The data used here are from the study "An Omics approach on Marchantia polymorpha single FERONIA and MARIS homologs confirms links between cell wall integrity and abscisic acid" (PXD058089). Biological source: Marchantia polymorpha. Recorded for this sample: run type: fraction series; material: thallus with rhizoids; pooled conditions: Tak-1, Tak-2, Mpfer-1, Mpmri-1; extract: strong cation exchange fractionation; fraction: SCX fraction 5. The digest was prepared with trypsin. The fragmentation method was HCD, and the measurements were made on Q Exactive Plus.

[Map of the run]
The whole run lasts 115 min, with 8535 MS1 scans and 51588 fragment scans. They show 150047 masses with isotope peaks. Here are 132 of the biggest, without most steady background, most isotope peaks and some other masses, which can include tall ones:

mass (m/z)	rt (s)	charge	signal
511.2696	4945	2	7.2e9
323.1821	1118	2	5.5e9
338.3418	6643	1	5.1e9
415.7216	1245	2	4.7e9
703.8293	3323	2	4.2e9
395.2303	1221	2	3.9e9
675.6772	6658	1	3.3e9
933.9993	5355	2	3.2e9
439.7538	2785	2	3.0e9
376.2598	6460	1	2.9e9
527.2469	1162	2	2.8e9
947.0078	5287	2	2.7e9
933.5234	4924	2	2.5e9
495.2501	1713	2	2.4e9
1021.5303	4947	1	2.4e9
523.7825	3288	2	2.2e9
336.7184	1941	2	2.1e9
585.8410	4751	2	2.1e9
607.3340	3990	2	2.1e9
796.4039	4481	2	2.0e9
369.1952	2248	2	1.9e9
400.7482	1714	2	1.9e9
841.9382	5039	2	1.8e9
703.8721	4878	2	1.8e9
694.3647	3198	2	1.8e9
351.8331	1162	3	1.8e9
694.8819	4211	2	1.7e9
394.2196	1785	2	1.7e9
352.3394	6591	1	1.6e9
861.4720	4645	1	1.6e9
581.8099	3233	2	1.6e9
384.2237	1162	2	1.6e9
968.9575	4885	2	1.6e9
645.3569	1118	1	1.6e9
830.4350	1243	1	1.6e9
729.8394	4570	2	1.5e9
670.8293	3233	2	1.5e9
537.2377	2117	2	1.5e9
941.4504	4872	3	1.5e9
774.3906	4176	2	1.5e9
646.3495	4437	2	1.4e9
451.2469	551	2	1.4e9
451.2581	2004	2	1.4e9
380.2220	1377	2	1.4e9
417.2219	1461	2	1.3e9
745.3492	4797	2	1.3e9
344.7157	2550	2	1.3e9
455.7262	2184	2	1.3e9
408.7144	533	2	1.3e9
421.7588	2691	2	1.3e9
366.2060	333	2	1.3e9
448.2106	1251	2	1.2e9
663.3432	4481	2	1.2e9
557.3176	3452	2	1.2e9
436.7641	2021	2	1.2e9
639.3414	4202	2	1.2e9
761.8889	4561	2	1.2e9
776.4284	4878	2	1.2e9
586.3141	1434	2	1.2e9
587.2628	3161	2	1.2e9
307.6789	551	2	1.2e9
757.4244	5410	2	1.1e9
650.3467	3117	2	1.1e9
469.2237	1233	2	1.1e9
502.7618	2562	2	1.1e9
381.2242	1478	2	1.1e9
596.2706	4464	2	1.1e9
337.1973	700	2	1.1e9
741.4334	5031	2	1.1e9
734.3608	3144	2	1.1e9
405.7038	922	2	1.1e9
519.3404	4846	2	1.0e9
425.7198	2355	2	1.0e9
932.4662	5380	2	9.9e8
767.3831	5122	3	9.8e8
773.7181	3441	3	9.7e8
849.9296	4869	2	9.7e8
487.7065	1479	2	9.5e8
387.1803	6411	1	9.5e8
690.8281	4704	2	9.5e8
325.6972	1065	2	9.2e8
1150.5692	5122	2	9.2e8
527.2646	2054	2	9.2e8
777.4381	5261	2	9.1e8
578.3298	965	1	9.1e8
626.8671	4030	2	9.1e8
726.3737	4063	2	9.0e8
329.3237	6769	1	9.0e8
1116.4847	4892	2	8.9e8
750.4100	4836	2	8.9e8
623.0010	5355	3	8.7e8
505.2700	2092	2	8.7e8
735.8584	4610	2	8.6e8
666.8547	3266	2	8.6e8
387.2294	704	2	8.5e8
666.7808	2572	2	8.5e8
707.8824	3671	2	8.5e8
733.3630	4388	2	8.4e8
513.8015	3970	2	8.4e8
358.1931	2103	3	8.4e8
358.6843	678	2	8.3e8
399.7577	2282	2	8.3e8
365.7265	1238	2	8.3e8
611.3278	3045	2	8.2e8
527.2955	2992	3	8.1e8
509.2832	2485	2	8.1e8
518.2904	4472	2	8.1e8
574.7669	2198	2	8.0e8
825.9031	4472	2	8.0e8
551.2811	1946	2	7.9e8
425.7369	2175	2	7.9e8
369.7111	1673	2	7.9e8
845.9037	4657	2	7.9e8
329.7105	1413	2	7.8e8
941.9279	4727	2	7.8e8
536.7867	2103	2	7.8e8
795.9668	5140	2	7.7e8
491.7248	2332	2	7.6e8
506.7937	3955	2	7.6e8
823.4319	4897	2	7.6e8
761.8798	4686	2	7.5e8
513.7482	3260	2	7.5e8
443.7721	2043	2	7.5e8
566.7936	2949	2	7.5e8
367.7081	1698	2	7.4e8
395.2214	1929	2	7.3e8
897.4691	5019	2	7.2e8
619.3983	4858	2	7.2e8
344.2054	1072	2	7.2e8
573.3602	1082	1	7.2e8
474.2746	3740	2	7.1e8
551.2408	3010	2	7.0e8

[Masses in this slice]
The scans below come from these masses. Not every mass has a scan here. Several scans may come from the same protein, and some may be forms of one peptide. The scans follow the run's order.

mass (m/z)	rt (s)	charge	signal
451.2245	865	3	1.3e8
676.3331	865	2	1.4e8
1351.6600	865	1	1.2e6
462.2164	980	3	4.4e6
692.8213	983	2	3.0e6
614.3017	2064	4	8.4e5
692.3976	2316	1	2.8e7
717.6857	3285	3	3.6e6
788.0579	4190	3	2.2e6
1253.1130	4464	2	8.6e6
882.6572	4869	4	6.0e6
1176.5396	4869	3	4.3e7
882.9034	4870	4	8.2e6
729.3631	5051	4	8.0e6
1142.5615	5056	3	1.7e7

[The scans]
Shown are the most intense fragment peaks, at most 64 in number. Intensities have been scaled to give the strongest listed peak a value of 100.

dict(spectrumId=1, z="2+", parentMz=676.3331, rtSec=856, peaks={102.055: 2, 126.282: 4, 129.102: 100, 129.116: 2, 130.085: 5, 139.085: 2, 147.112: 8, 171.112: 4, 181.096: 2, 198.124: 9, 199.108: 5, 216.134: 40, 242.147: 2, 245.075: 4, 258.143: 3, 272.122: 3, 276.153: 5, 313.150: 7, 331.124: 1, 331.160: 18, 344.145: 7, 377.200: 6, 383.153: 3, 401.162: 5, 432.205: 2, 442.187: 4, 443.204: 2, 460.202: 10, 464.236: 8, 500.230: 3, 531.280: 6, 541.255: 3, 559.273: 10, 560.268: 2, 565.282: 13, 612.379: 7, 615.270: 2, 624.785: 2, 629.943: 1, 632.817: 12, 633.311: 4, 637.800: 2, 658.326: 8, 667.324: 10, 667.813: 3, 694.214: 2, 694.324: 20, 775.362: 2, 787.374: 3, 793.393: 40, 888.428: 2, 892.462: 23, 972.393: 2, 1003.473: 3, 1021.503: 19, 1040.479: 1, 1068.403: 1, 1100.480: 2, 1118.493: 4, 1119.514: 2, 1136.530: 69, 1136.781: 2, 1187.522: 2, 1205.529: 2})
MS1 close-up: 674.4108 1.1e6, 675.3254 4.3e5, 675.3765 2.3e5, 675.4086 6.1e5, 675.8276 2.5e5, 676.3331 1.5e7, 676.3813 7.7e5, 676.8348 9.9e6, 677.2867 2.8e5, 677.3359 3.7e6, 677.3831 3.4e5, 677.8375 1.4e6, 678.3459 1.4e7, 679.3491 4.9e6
Peak identities: [(102.055, "E immonium"), (129.102, "y1-H2O"), (130.085, "y1-NH3"), (147.112, "y1"), (198.124, "b2-H2O"), (199.108, "b2-NH3"), (216.134, "b2"), (245.075, "int DE"), (258.143, "y2-H2O"), (276.153, "y2"), (313.150, "b3-H2O"), (331.160, "b3"), (344.145, "int DEV"), (377.200, "y3"), (432.205, "a4"), (460.202, "b4"), (464.236, "y4"), (531.280, "a5"), (559.273, "b5"), (565.282, "y5"), (632.817, "y11²⁺"), (667.324, "p-H2O²⁺"), (667.813, "p-NH3²⁺"), (694.324, "y6"), (787.374, "b7"), (793.393, "y7"), (888.428, "b8"), (892.462, "y8"), (1021.503, "y9"), (1136.530, "y10")]
Suggested sequence: SKDEVVETSTEK, probability 99%
Source protein: Uncharacterized protein (MARPO_0081s0068, A0A2R6WKH0)

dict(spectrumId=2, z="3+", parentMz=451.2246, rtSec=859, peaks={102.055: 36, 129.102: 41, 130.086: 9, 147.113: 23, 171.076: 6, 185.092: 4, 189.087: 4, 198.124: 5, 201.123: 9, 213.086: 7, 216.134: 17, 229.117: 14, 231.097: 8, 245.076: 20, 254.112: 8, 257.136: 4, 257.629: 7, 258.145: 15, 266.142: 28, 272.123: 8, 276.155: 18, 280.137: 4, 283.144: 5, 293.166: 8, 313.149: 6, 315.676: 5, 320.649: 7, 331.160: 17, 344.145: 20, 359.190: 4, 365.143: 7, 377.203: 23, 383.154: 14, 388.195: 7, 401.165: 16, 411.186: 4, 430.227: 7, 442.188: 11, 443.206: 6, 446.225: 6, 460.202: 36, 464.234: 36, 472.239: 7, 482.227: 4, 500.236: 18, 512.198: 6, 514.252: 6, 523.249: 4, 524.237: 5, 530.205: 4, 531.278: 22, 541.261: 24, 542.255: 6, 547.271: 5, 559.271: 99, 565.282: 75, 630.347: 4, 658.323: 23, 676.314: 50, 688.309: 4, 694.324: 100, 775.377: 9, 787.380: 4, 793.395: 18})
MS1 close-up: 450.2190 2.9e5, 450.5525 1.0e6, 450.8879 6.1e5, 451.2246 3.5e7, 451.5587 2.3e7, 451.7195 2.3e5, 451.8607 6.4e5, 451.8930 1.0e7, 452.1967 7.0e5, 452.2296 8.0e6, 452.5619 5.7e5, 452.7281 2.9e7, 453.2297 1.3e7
Same neutral mass as scan 1, at another charge and at about the same time. Recurring here: that scan's b7, y1, y2, y3, y4, y5, y6 and y7.
Peak identities: [(102.055, "E immonium"), (129.102, "y1-H2O"), (130.086, "y1-NH3"), (147.113, "y1"), (171.076, "int TS-H2O"), (189.087, "int TS"), (198.124, "b2-H2O"), (201.123, "int EV-CO"), (213.086, "int ET-H2O"), (216.134, "b2"), (229.117, "int EV"), (231.097, "int ET"), (245.076, "int DE"), (258.145, "y2-H2O"), (276.155, "y2"), (280.137, "b5²⁺"), (283.144, "y5²⁺"), (313.149, "b3-H2O"), (331.160, "b3"), (344.145, "int DEV"), (359.190, "y3-H2O"), (377.203, "y3"), (388.195, "y7-H2O²⁺"), (442.188, "b4-H2O"), (446.225, "y4-H2O"), (460.202, "b4"), (464.234, "y4"), (472.239, "int KDEV"), (531.278, "a5"), (541.261, "b5-H2O"), (547.271, "y5-H2O"), (559.271, "b5"), (565.282, "y5"), (676.314, "y6-H2O"), (694.324, "y6"), (775.377, "y7-H2O"), (787.380, "b7"), (793.395, "y7")]
Suggested sequence: SKDEVVETSTEK, probability 99%
Source protein: Uncharacterized protein (MARPO_0081s0068, A0A2R6WKH0)

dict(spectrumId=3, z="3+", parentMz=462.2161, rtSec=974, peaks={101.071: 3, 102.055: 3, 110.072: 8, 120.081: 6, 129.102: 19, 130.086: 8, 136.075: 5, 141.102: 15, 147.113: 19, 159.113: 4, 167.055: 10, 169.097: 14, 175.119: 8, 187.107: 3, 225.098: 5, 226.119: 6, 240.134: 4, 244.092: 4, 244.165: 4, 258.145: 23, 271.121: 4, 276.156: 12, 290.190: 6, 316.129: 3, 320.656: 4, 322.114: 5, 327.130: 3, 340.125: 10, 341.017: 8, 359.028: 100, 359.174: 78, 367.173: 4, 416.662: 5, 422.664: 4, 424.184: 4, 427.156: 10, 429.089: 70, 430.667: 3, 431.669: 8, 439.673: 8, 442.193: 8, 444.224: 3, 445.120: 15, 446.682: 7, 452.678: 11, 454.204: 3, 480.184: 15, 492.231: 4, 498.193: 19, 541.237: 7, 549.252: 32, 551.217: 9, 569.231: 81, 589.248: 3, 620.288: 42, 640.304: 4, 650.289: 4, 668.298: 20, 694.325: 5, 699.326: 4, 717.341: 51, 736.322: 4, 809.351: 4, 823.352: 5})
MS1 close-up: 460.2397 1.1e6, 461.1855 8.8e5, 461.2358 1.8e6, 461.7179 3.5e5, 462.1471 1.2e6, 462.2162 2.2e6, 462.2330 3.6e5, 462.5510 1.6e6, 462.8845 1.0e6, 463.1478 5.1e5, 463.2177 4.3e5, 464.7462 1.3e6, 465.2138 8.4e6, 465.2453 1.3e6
Peak identities: [(102.055, "E immonium"), (110.072, "H immonium"), (129.102, "y1-H2O"), (130.086, "y1-NH3"), (141.102, "int PA-CO"), (147.113, "y1"), (169.097, "int PA"), (225.098, "int SH"), (226.119, "int PAG"), (258.145, "y2-H2O"), (276.156, "y2"), (322.114, "b3-H2O"), (340.125, "b3"), (359.174, "y7²⁺"), (367.173, "int HSAA"), (427.156, "b4"), (442.193, "int PAGSE"), (444.224, "y9²⁺"), (480.184, "b5-H2O"), (492.231, "y4"), (498.193, "b5"), (541.237, "a6"), (549.252, "y5"), (551.217, "b6-H2O"), (569.231, "b6"), (620.288, "y6"), (640.304, "a7"), (650.289, "b7-H2O"), (668.298, "b7"), (699.326, "y7-H2O"), (717.341, "y7")]
Suggested sequence: DSHSAAVPAGSEEK, probability 99%
Source protein: Uncharacterized protein (MARPO_0081s0068, A0A2R6WKH0)

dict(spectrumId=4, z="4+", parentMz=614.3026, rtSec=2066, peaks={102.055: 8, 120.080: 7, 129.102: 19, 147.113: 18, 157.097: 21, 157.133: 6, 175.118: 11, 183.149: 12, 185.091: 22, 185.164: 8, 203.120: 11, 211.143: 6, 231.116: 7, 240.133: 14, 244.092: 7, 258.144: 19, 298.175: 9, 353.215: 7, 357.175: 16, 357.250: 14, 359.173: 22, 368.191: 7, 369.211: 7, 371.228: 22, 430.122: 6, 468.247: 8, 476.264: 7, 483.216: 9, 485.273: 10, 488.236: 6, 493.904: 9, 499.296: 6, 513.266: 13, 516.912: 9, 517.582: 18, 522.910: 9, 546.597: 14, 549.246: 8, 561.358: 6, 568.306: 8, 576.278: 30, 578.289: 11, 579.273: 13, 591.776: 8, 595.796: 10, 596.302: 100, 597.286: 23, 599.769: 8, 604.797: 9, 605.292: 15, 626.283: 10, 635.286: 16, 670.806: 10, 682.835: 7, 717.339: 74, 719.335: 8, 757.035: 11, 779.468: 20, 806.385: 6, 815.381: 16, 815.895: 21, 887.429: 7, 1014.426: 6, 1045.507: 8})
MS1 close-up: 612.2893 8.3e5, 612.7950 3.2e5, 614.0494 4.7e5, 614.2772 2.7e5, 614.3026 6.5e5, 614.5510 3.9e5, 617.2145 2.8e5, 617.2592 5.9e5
Peak identities: [(102.055, "E immonium"), (129.102, "y1-H2O"), (147.113, "y1"), (157.097, "a2"), (185.091, "b2"), (258.144, "y2-H2O"), (298.175, "b3"), (359.173, "y7²⁺"), (369.211, "b4"), (522.910, "b16³⁺"), (546.597, "b17³⁺"), (549.246, "y5"), (717.339, "y7"), (719.335, "y22³⁺"), (757.035, "y23³⁺"), (887.429, "y9"), (1045.507, "y11")]
Suggested sequence: SPIASTTEGPKDSHSAAVPAGSEEK isolated at M+1, probability 90%
Source protein: Uncharacterized protein (MARPO_0081s0068, A0A2R6WKH0)

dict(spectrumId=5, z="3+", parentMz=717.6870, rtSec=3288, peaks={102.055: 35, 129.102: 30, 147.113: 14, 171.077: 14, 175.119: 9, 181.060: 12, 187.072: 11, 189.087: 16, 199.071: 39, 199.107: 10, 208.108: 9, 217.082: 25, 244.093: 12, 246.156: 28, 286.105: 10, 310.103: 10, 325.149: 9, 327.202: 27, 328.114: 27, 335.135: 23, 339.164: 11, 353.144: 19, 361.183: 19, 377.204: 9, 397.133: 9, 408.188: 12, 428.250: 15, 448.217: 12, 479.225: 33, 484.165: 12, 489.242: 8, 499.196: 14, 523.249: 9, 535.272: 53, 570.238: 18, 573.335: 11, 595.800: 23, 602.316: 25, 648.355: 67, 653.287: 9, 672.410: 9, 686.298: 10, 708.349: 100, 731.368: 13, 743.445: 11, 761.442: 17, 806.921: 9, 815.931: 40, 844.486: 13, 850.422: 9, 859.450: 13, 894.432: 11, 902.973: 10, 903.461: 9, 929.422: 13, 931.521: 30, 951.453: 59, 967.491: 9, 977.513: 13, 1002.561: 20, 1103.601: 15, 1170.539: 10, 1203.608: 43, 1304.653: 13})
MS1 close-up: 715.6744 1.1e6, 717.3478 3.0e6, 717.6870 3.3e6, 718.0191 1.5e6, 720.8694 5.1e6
Peak identities: [(102.055, "a1"), (129.102, "y1-H2O"), (147.113, "y1"), (189.087, "a2"), (199.071, "b2-H2O"), (199.107, "int PT"), (217.082, "b2"), (327.202, "int PTK"), (328.114, "b3-H2O"), (377.204, "y3"), (428.250, "int PTKT"), (535.272, "y5"), (602.316, "y11²⁺"), (648.355, "y6"), (686.298, "b13-H2O²⁺"), (761.442, "y7"), (806.921, "y15-H2O²⁺"), (815.931, "y15²⁺"), (844.486, "y8-H2O"), (859.450, "y16²⁺"), (902.973, "y17²⁺"), (929.422, "b9-H2O"), (967.491, "y18²⁺"), (977.513, "y9"), (1203.608, "y11"), (1304.653, "y12")]
Suggested sequence: ESESSPTKTPEDTILGTTEK isolated at M+1, probability 99%
Source protein: Uncharacterized protein (MARPO_0081s0068, A0A2R6WKH0)

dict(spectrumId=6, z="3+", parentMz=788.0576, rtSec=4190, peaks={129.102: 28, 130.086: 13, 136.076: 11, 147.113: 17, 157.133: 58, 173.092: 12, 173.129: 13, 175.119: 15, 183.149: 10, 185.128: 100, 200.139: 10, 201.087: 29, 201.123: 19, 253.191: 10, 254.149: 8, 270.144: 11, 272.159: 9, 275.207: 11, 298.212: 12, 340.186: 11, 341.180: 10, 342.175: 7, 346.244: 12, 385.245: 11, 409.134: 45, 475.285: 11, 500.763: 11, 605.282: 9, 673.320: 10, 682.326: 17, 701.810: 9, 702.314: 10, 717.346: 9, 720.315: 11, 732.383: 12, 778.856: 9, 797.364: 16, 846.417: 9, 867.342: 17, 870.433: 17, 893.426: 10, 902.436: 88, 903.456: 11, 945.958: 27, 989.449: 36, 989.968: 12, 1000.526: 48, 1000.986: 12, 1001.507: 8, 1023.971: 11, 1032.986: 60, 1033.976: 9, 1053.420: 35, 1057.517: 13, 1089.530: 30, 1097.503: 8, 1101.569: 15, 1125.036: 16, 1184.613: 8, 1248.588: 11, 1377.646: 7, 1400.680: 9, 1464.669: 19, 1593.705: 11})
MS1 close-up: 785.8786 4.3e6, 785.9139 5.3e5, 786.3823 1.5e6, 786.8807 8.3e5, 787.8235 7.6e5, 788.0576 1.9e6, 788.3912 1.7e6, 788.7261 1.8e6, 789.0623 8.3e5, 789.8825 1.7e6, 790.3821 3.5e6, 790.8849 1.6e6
Peak identities: [(129.102, "y1-H2O"), (130.086, "y1-NH3"), (147.113, "y1"), (157.133, "a2"), (173.092, "int EA-CO"), (173.129, "int IS-CO"), (185.128, "b2"), (200.139, "int AK"), (201.087, "int EA"), (201.123, "int IS"), (254.149, "int AIS-H2O"), (272.159, "int AIS"), (275.207, "y2"), (298.212, "b3"), (340.186, "int PIE"), (346.244, "y3"), (385.245, "b4"), (475.285, "y4"), (500.763, "y9²⁺"), (797.364, "y14²⁺"), (870.433, "y16-CH4SO²⁺"), (893.426, "y16-H2O²⁺"), (902.436, "y16²⁺"), (945.958, "y17²⁺"), (1000.526, "y9"), (1000.986, "y19-CH4SO²⁺"), (1023.971, "y19-H2O²⁺"), (1032.986, "y19²⁺"), (1089.530, "y20²⁺"), (1101.569, "y10"), (1125.036, "y21²⁺"), (1184.613, "y11-CH4SO"), (1377.646, "y12"), (1400.680, "y13-CH4SO"), (1464.669, "y13"), (1593.705, "y14")]
Suggested sequence: IAISSSPIESEM[Oxidation]TPDEALEAKK, probability 90%
Source protein: Uncharacterized protein (MARPO_0081s0068, A0A2R6WKH0)

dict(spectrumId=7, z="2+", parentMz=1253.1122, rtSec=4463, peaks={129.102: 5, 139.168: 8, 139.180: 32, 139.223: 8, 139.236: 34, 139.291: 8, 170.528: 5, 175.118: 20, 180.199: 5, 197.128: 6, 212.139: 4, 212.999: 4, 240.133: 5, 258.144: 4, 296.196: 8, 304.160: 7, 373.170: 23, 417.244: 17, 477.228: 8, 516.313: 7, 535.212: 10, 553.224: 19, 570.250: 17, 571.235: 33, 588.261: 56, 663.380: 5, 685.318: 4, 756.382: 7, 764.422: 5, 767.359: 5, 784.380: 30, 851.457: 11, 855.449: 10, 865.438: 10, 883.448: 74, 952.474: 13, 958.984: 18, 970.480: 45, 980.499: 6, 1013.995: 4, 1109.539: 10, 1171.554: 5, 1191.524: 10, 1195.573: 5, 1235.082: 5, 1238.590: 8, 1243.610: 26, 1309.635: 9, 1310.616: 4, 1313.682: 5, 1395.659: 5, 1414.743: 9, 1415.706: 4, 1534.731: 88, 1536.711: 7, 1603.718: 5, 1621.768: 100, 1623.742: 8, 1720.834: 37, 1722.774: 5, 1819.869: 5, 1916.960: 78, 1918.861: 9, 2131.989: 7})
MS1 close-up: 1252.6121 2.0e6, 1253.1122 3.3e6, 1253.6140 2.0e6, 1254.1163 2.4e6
Peak identities: [(175.118, "y1"), (197.128, "int PV"), (240.133, "b2-H2O"), (258.144, "b2"), (296.196, "int PVV"), (304.160, "y2"), (373.170, "b3"), (417.244, "y3"), (516.313, "y4"), (570.250, "b5-H2O"), (571.235, "b5-NH3"), (588.261, "b5"), (663.380, "y5"), (685.318, "b6"), (756.382, "a7"), (764.422, "y6"), (767.359, "b7-NH3"), (784.380, "b7"), (851.457, "y7"), (855.449, "a8"), (865.438, "b8-H2O"), (883.448, "b8"), (952.474, "b9-H2O"), (958.984, "y17²⁺"), (970.480, "b9"), (980.499, "y8"), (1013.995, "y18-H2O²⁺"), (1109.539, "y9"), (1238.590, "y10"), (1243.610, "p-H2O²⁺"), (1309.635, "y11"), (1395.659, "b13"), (1534.731, "y13"), (1621.768, "y14"), (1720.834, "y15"), (1722.774, "b16-H2O"), (1916.960, "y17")]
Suggested sequence: KEDSQPVVSPQAEEESTFVLER isolated at M+1, probability 99%
Source protein: Uncharacterized protein (MARPO_0081s0068, A0A2R6WKH0)

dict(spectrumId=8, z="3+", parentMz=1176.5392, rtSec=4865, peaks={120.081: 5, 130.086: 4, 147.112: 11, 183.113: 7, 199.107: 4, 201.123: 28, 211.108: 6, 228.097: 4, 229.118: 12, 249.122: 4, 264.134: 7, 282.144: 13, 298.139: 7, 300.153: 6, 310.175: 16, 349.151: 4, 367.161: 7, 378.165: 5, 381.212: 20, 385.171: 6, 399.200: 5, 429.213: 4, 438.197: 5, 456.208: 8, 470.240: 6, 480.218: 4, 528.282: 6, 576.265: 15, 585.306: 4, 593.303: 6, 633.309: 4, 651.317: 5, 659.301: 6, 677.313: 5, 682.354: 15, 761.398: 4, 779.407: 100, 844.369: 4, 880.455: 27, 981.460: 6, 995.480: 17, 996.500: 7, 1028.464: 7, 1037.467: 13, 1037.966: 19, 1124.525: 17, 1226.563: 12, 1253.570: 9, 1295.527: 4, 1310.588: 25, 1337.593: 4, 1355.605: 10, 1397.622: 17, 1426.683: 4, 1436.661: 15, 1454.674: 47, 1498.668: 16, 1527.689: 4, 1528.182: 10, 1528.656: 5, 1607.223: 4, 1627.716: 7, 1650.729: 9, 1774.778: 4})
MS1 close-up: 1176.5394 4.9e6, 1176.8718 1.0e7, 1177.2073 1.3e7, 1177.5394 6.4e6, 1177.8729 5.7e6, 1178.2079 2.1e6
Peak identities: [(120.081, "F immonium"), (130.086, "y1-NH3"), (147.112, "y1"), (199.107, "int PT"), (201.123, "a2"), (211.108, "b2-H2O"), (229.118, "b2"), (249.122, "int TF"), (282.144, "int PTT-H2O"), (298.139, "b3-H2O"), (300.153, "int PTT"), (310.175, "y2"), (378.165, "int TFE"), (381.212, "y3"), (385.171, "b4-H2O"), (399.200, "int PPGF"), (456.208, "b5-H2O"), (470.240, "int PPGFA"), (480.218, "int QHDV"), (528.282, "y4"), (576.265, "int PTTFE"), (585.306, "y5"), (677.313, "int PTTFET"), (682.354, "y6"), (779.407, "y7"), (844.369, "b9-H2O"), (880.455, "y8"), (995.480, "y9"), (1028.464, "y19-H2O²⁺"), (1037.467, "y19²⁺"), (1037.966, "y19²⁺ iso1"), (1124.525, "y10"), (1253.570, "y11"), (1310.588, "y12"), (1337.593, "b13-H2O"), (1355.605, "b13"), (1397.622, "y13"), (1426.683, "a14"), (1436.661, "b14-H2O"), (1454.674, "b14"), (1498.668, "y14"), (1527.689, "y28²⁺"), (1528.182, "y28²⁺ iso1"), (1627.716, "y15"), (1774.778, "y16")]
Suggested sequence: EVSSASSDVIQHDVPTTFETSGEEDTPPGFAYK, probability 99%
Source protein: Uncharacterized protein (MARPO_0081s0068, A0A2R6WKH0)

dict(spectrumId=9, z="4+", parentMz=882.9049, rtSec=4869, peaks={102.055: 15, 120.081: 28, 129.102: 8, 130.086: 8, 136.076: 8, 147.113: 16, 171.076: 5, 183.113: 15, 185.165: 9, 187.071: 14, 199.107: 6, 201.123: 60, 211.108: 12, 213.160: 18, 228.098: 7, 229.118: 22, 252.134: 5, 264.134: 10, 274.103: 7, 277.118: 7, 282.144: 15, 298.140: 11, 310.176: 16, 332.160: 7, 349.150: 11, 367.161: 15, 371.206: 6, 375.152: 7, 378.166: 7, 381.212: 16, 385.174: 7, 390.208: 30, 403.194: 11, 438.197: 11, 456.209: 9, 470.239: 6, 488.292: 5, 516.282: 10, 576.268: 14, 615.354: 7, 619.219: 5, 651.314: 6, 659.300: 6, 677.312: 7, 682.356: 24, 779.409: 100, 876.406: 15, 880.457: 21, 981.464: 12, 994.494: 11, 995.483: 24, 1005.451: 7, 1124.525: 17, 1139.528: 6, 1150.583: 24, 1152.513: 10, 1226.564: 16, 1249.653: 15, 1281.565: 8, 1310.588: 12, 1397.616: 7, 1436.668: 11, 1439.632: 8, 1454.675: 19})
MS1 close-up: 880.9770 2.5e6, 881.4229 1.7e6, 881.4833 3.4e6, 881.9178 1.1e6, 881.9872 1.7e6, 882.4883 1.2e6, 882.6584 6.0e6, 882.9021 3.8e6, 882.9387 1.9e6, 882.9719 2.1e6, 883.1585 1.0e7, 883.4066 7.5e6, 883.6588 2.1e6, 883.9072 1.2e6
Peak identities: [(102.055, "a1"), (120.081, "F immonium"), (129.102, "y1-H2O"), (130.086, "y1-NH3"), (136.076, "Y immonium"), (147.113, "y1"), (185.165, "int VI-CO"), (187.071, "int GE"), (199.107, "int PT"), (201.123, "a2"), (211.108, "b2-H2O"), (213.160, "int VI"), (229.118, "b2"), (252.134, "int PPG"), (274.103, "int SGE"), (277.118, "int FE"), (298.140, "b3-H2O"), (310.176, "y2"), (375.152, "int ETSG"), (378.166, "int TFE"), (381.212, "y3"), (385.174, "b4-H2O"), (390.208, "y7²⁺"), (456.209, "b5-H2O"), (470.239, "int PPGFA"), (576.268, "int PTTFE"), (677.312, "int PTTFET"), (682.356, "y6"), (779.409, "y7"), (880.457, "y8"), (995.483, "y9"), (1124.525, "y10"), (1310.588, "y12"), (1397.616, "y13"), (1436.668, "b14-H2O"), (1454.675, "b14")]
Suggested sequence: EVSSASSDVIQHDVPTTFETSGEEDTPPGFAYK isolated at M+1, probability 90%
Source protein: Uncharacterized protein (MARPO_0081s0068, A0A2R6WKH0)

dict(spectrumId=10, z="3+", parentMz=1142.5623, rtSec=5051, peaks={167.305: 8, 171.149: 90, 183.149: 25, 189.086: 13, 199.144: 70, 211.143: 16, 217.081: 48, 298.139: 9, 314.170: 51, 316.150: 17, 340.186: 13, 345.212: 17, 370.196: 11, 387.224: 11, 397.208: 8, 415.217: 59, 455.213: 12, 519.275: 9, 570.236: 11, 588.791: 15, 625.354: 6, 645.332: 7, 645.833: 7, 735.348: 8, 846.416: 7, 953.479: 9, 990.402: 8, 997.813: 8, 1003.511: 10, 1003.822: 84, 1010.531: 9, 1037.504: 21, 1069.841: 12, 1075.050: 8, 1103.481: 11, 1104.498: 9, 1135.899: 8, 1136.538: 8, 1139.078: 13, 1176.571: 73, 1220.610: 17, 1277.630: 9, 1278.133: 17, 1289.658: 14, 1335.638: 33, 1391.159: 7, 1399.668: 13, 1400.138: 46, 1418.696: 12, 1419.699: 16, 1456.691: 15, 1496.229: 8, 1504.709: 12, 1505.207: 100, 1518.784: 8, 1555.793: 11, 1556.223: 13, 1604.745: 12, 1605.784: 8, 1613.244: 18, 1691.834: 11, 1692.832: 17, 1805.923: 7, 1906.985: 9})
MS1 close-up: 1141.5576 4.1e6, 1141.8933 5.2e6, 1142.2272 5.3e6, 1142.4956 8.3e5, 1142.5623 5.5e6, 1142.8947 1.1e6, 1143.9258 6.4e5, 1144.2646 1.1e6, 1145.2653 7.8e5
Peak identities: [(171.149, "a2"), (183.149, "int PI-CO"), (189.086, "int DT-CO"), (199.144, "b2"), (211.143, "int PI"), (217.081, "int DT"), (314.170, "b3"), (316.150, "y6-NH3²⁺"), (340.186, "int PIE"), (345.212, "y3"), (387.224, "a4"), (397.208, "b4-H2O"), (415.217, "b4"), (455.213, "int PIED"), (519.275, "y5"), (570.236, "int PIEDD"), (588.791, "y11²⁺"), (625.354, "b6"), (645.332, "y12²⁺"), (645.833, "y12²⁺ iso1"), (735.348, "y7"), (846.416, "y16²⁺"), (953.479, "y18²⁺"), (1139.078, "y21²⁺"), (1176.571, "y11"), (1220.610, "y22²⁺"), (1289.658, "y12"), (1335.638, "y24²⁺"), (1391.159, "y25-H2O²⁺"), (1400.138, "y25²⁺"), (1418.696, "y13"), (1419.699, "y13 iso1"), (1456.691, "y26²⁺"), (1496.229, "y27-H2O²⁺"), (1505.207, "y27²⁺"), (1604.745, "y29-NH3²⁺"), (1613.244, "y29²⁺"), (1691.834, "y16"), (1692.832, "y16 iso1")]
Suggested sequence: VVDTPIEDDYQ[Deamidated]EITLSSVEIPSKESESSPTK isolated at M+2, probability 90%
Source protein: Uncharacterized protein (MARPO_0081s0068, A0A2R6WKH0)

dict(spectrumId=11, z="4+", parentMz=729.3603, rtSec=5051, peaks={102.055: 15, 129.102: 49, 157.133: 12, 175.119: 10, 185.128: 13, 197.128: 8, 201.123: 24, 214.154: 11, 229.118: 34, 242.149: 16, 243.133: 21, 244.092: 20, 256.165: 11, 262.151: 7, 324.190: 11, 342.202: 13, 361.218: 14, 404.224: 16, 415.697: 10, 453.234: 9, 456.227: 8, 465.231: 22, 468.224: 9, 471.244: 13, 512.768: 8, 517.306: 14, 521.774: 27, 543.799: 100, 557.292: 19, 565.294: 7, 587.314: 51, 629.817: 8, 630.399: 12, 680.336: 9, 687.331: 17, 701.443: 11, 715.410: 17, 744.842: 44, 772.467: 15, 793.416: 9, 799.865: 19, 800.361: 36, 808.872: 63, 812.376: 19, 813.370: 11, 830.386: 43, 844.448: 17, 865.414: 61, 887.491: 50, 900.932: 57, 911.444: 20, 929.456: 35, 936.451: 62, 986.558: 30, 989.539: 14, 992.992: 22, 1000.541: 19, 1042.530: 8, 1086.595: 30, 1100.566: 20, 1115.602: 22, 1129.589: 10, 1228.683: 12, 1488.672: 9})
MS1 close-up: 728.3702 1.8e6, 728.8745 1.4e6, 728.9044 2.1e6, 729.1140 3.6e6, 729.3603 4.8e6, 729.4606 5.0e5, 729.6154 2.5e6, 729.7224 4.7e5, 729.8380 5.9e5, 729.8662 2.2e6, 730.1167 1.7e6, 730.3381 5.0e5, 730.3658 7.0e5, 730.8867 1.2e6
Peak identities: [(102.055, "E immonium"), (157.133, "int IA-CO"), (175.119, "y1"), (185.128, "int IA"), (201.123, "int EV-CO"), (214.154, "a2"), (229.118, "int EV"), (242.149, "b2"), (244.092, "int QD"), (256.165, "int LAA"), (262.151, "y2"), (324.190, "int EVL-H2O"), (342.202, "int EVL"), (361.218, "y3"), (565.294, "y10²⁺"), (587.314, "y5"), (629.817, "y11²⁺"), (687.331, "y12²⁺"), (715.410, "y6"), (744.842, "y13²⁺"), (799.865, "y14-H2O²⁺"), (800.361, "y14-NH3²⁺"), (808.872, "y14²⁺"), (812.376, "b8-H2O"), (830.386, "b8"), (844.448, "y7"), (865.414, "y15²⁺"), (900.932, "y16²⁺"), (911.444, "b9-H2O"), (929.456, "b9"), (936.451, "y17²⁺"), (992.992, "y18²⁺"), (1000.541, "y9"), (1042.530, "b10"), (1129.589, "y10"), (1488.672, "y13")]
Suggested sequence: QIATTDAEVLAALQDDEEGVEKPEVSR isolated at M+1, probability 90%
Source protein: Uncharacterized protein (MARPO_0081s0068, A0A2R6WKH0)

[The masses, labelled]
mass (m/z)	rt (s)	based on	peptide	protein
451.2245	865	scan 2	SKDEVVETSTEK	Uncharacterized protein (A0A2R6WKH0)
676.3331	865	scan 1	SKDEVVETSTEK	Uncharacterized protein (A0A2R6WKH0)
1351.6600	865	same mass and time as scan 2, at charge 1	SKDEVVETSTEK	Uncharacterized protein (A0A2R6WKH0)
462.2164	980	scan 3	DSHSAAVPAGSEEK	Uncharacterized protein (A0A2R6WKH0)
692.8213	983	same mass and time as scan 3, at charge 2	DSHSAAVPAGSEEK	Uncharacterized protein (A0A2R6WKH0)
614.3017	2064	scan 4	SPIASTTEGPKDSHSAAVPAGSEEK isolated at M+1	Uncharacterized protein (A0A2R6WKH0)
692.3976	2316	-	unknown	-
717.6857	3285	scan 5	ESESSPTKTPEDTILGTTEK isolated at M+1	Uncharacterized protein (A0A2R6WKH0)
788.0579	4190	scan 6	IAISSSPIESEM[Oxidation]TPDEALEAKK	Uncharacterized protein (A0A2R6WKH0)
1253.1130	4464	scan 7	KEDSQPVVSPQAEEESTFVLER isolated at M+1	Uncharacterized protein (A0A2R6WKH0)
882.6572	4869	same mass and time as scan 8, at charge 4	EVSSASSDVIQHDVPTTFETSGEEDTPPGFAYK	Uncharacterized protein (A0A2R6WKH0)
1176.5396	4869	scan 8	EVSSASSDVIQHDVPTTFETSGEEDTPPGFAYK	Uncharacterized protein (A0A2R6WKH0)
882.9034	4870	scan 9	EVSSASSDVIQHDVPTTFETSGEEDTPPGFAYK isolated at M+1	Uncharacterized protein (A0A2R6WKH0)
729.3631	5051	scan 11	QIATTDAEVLAALQDDEEGVEKPEVSR isolated at M+1	Uncharacterized protein (A0A2R6WKH0)
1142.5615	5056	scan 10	VVDTPIEDDYQ[Deamidated]EITLSSVEIPSKESESSPTK isolated at M+2	Uncharacterized protein (A0A2R6WKH0)

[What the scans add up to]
- Scans 1, 2, 3, 4, 5, 6, 7, 8, 9, 10 and 11: 9 peptides of Uncharacterized protein (MARPO_0081s0068, A0A2R6WKH0). These scans cover residues 191-212, 245-266, 446-470, 514-589, 596-607 and 699-725 of its 9934 residues.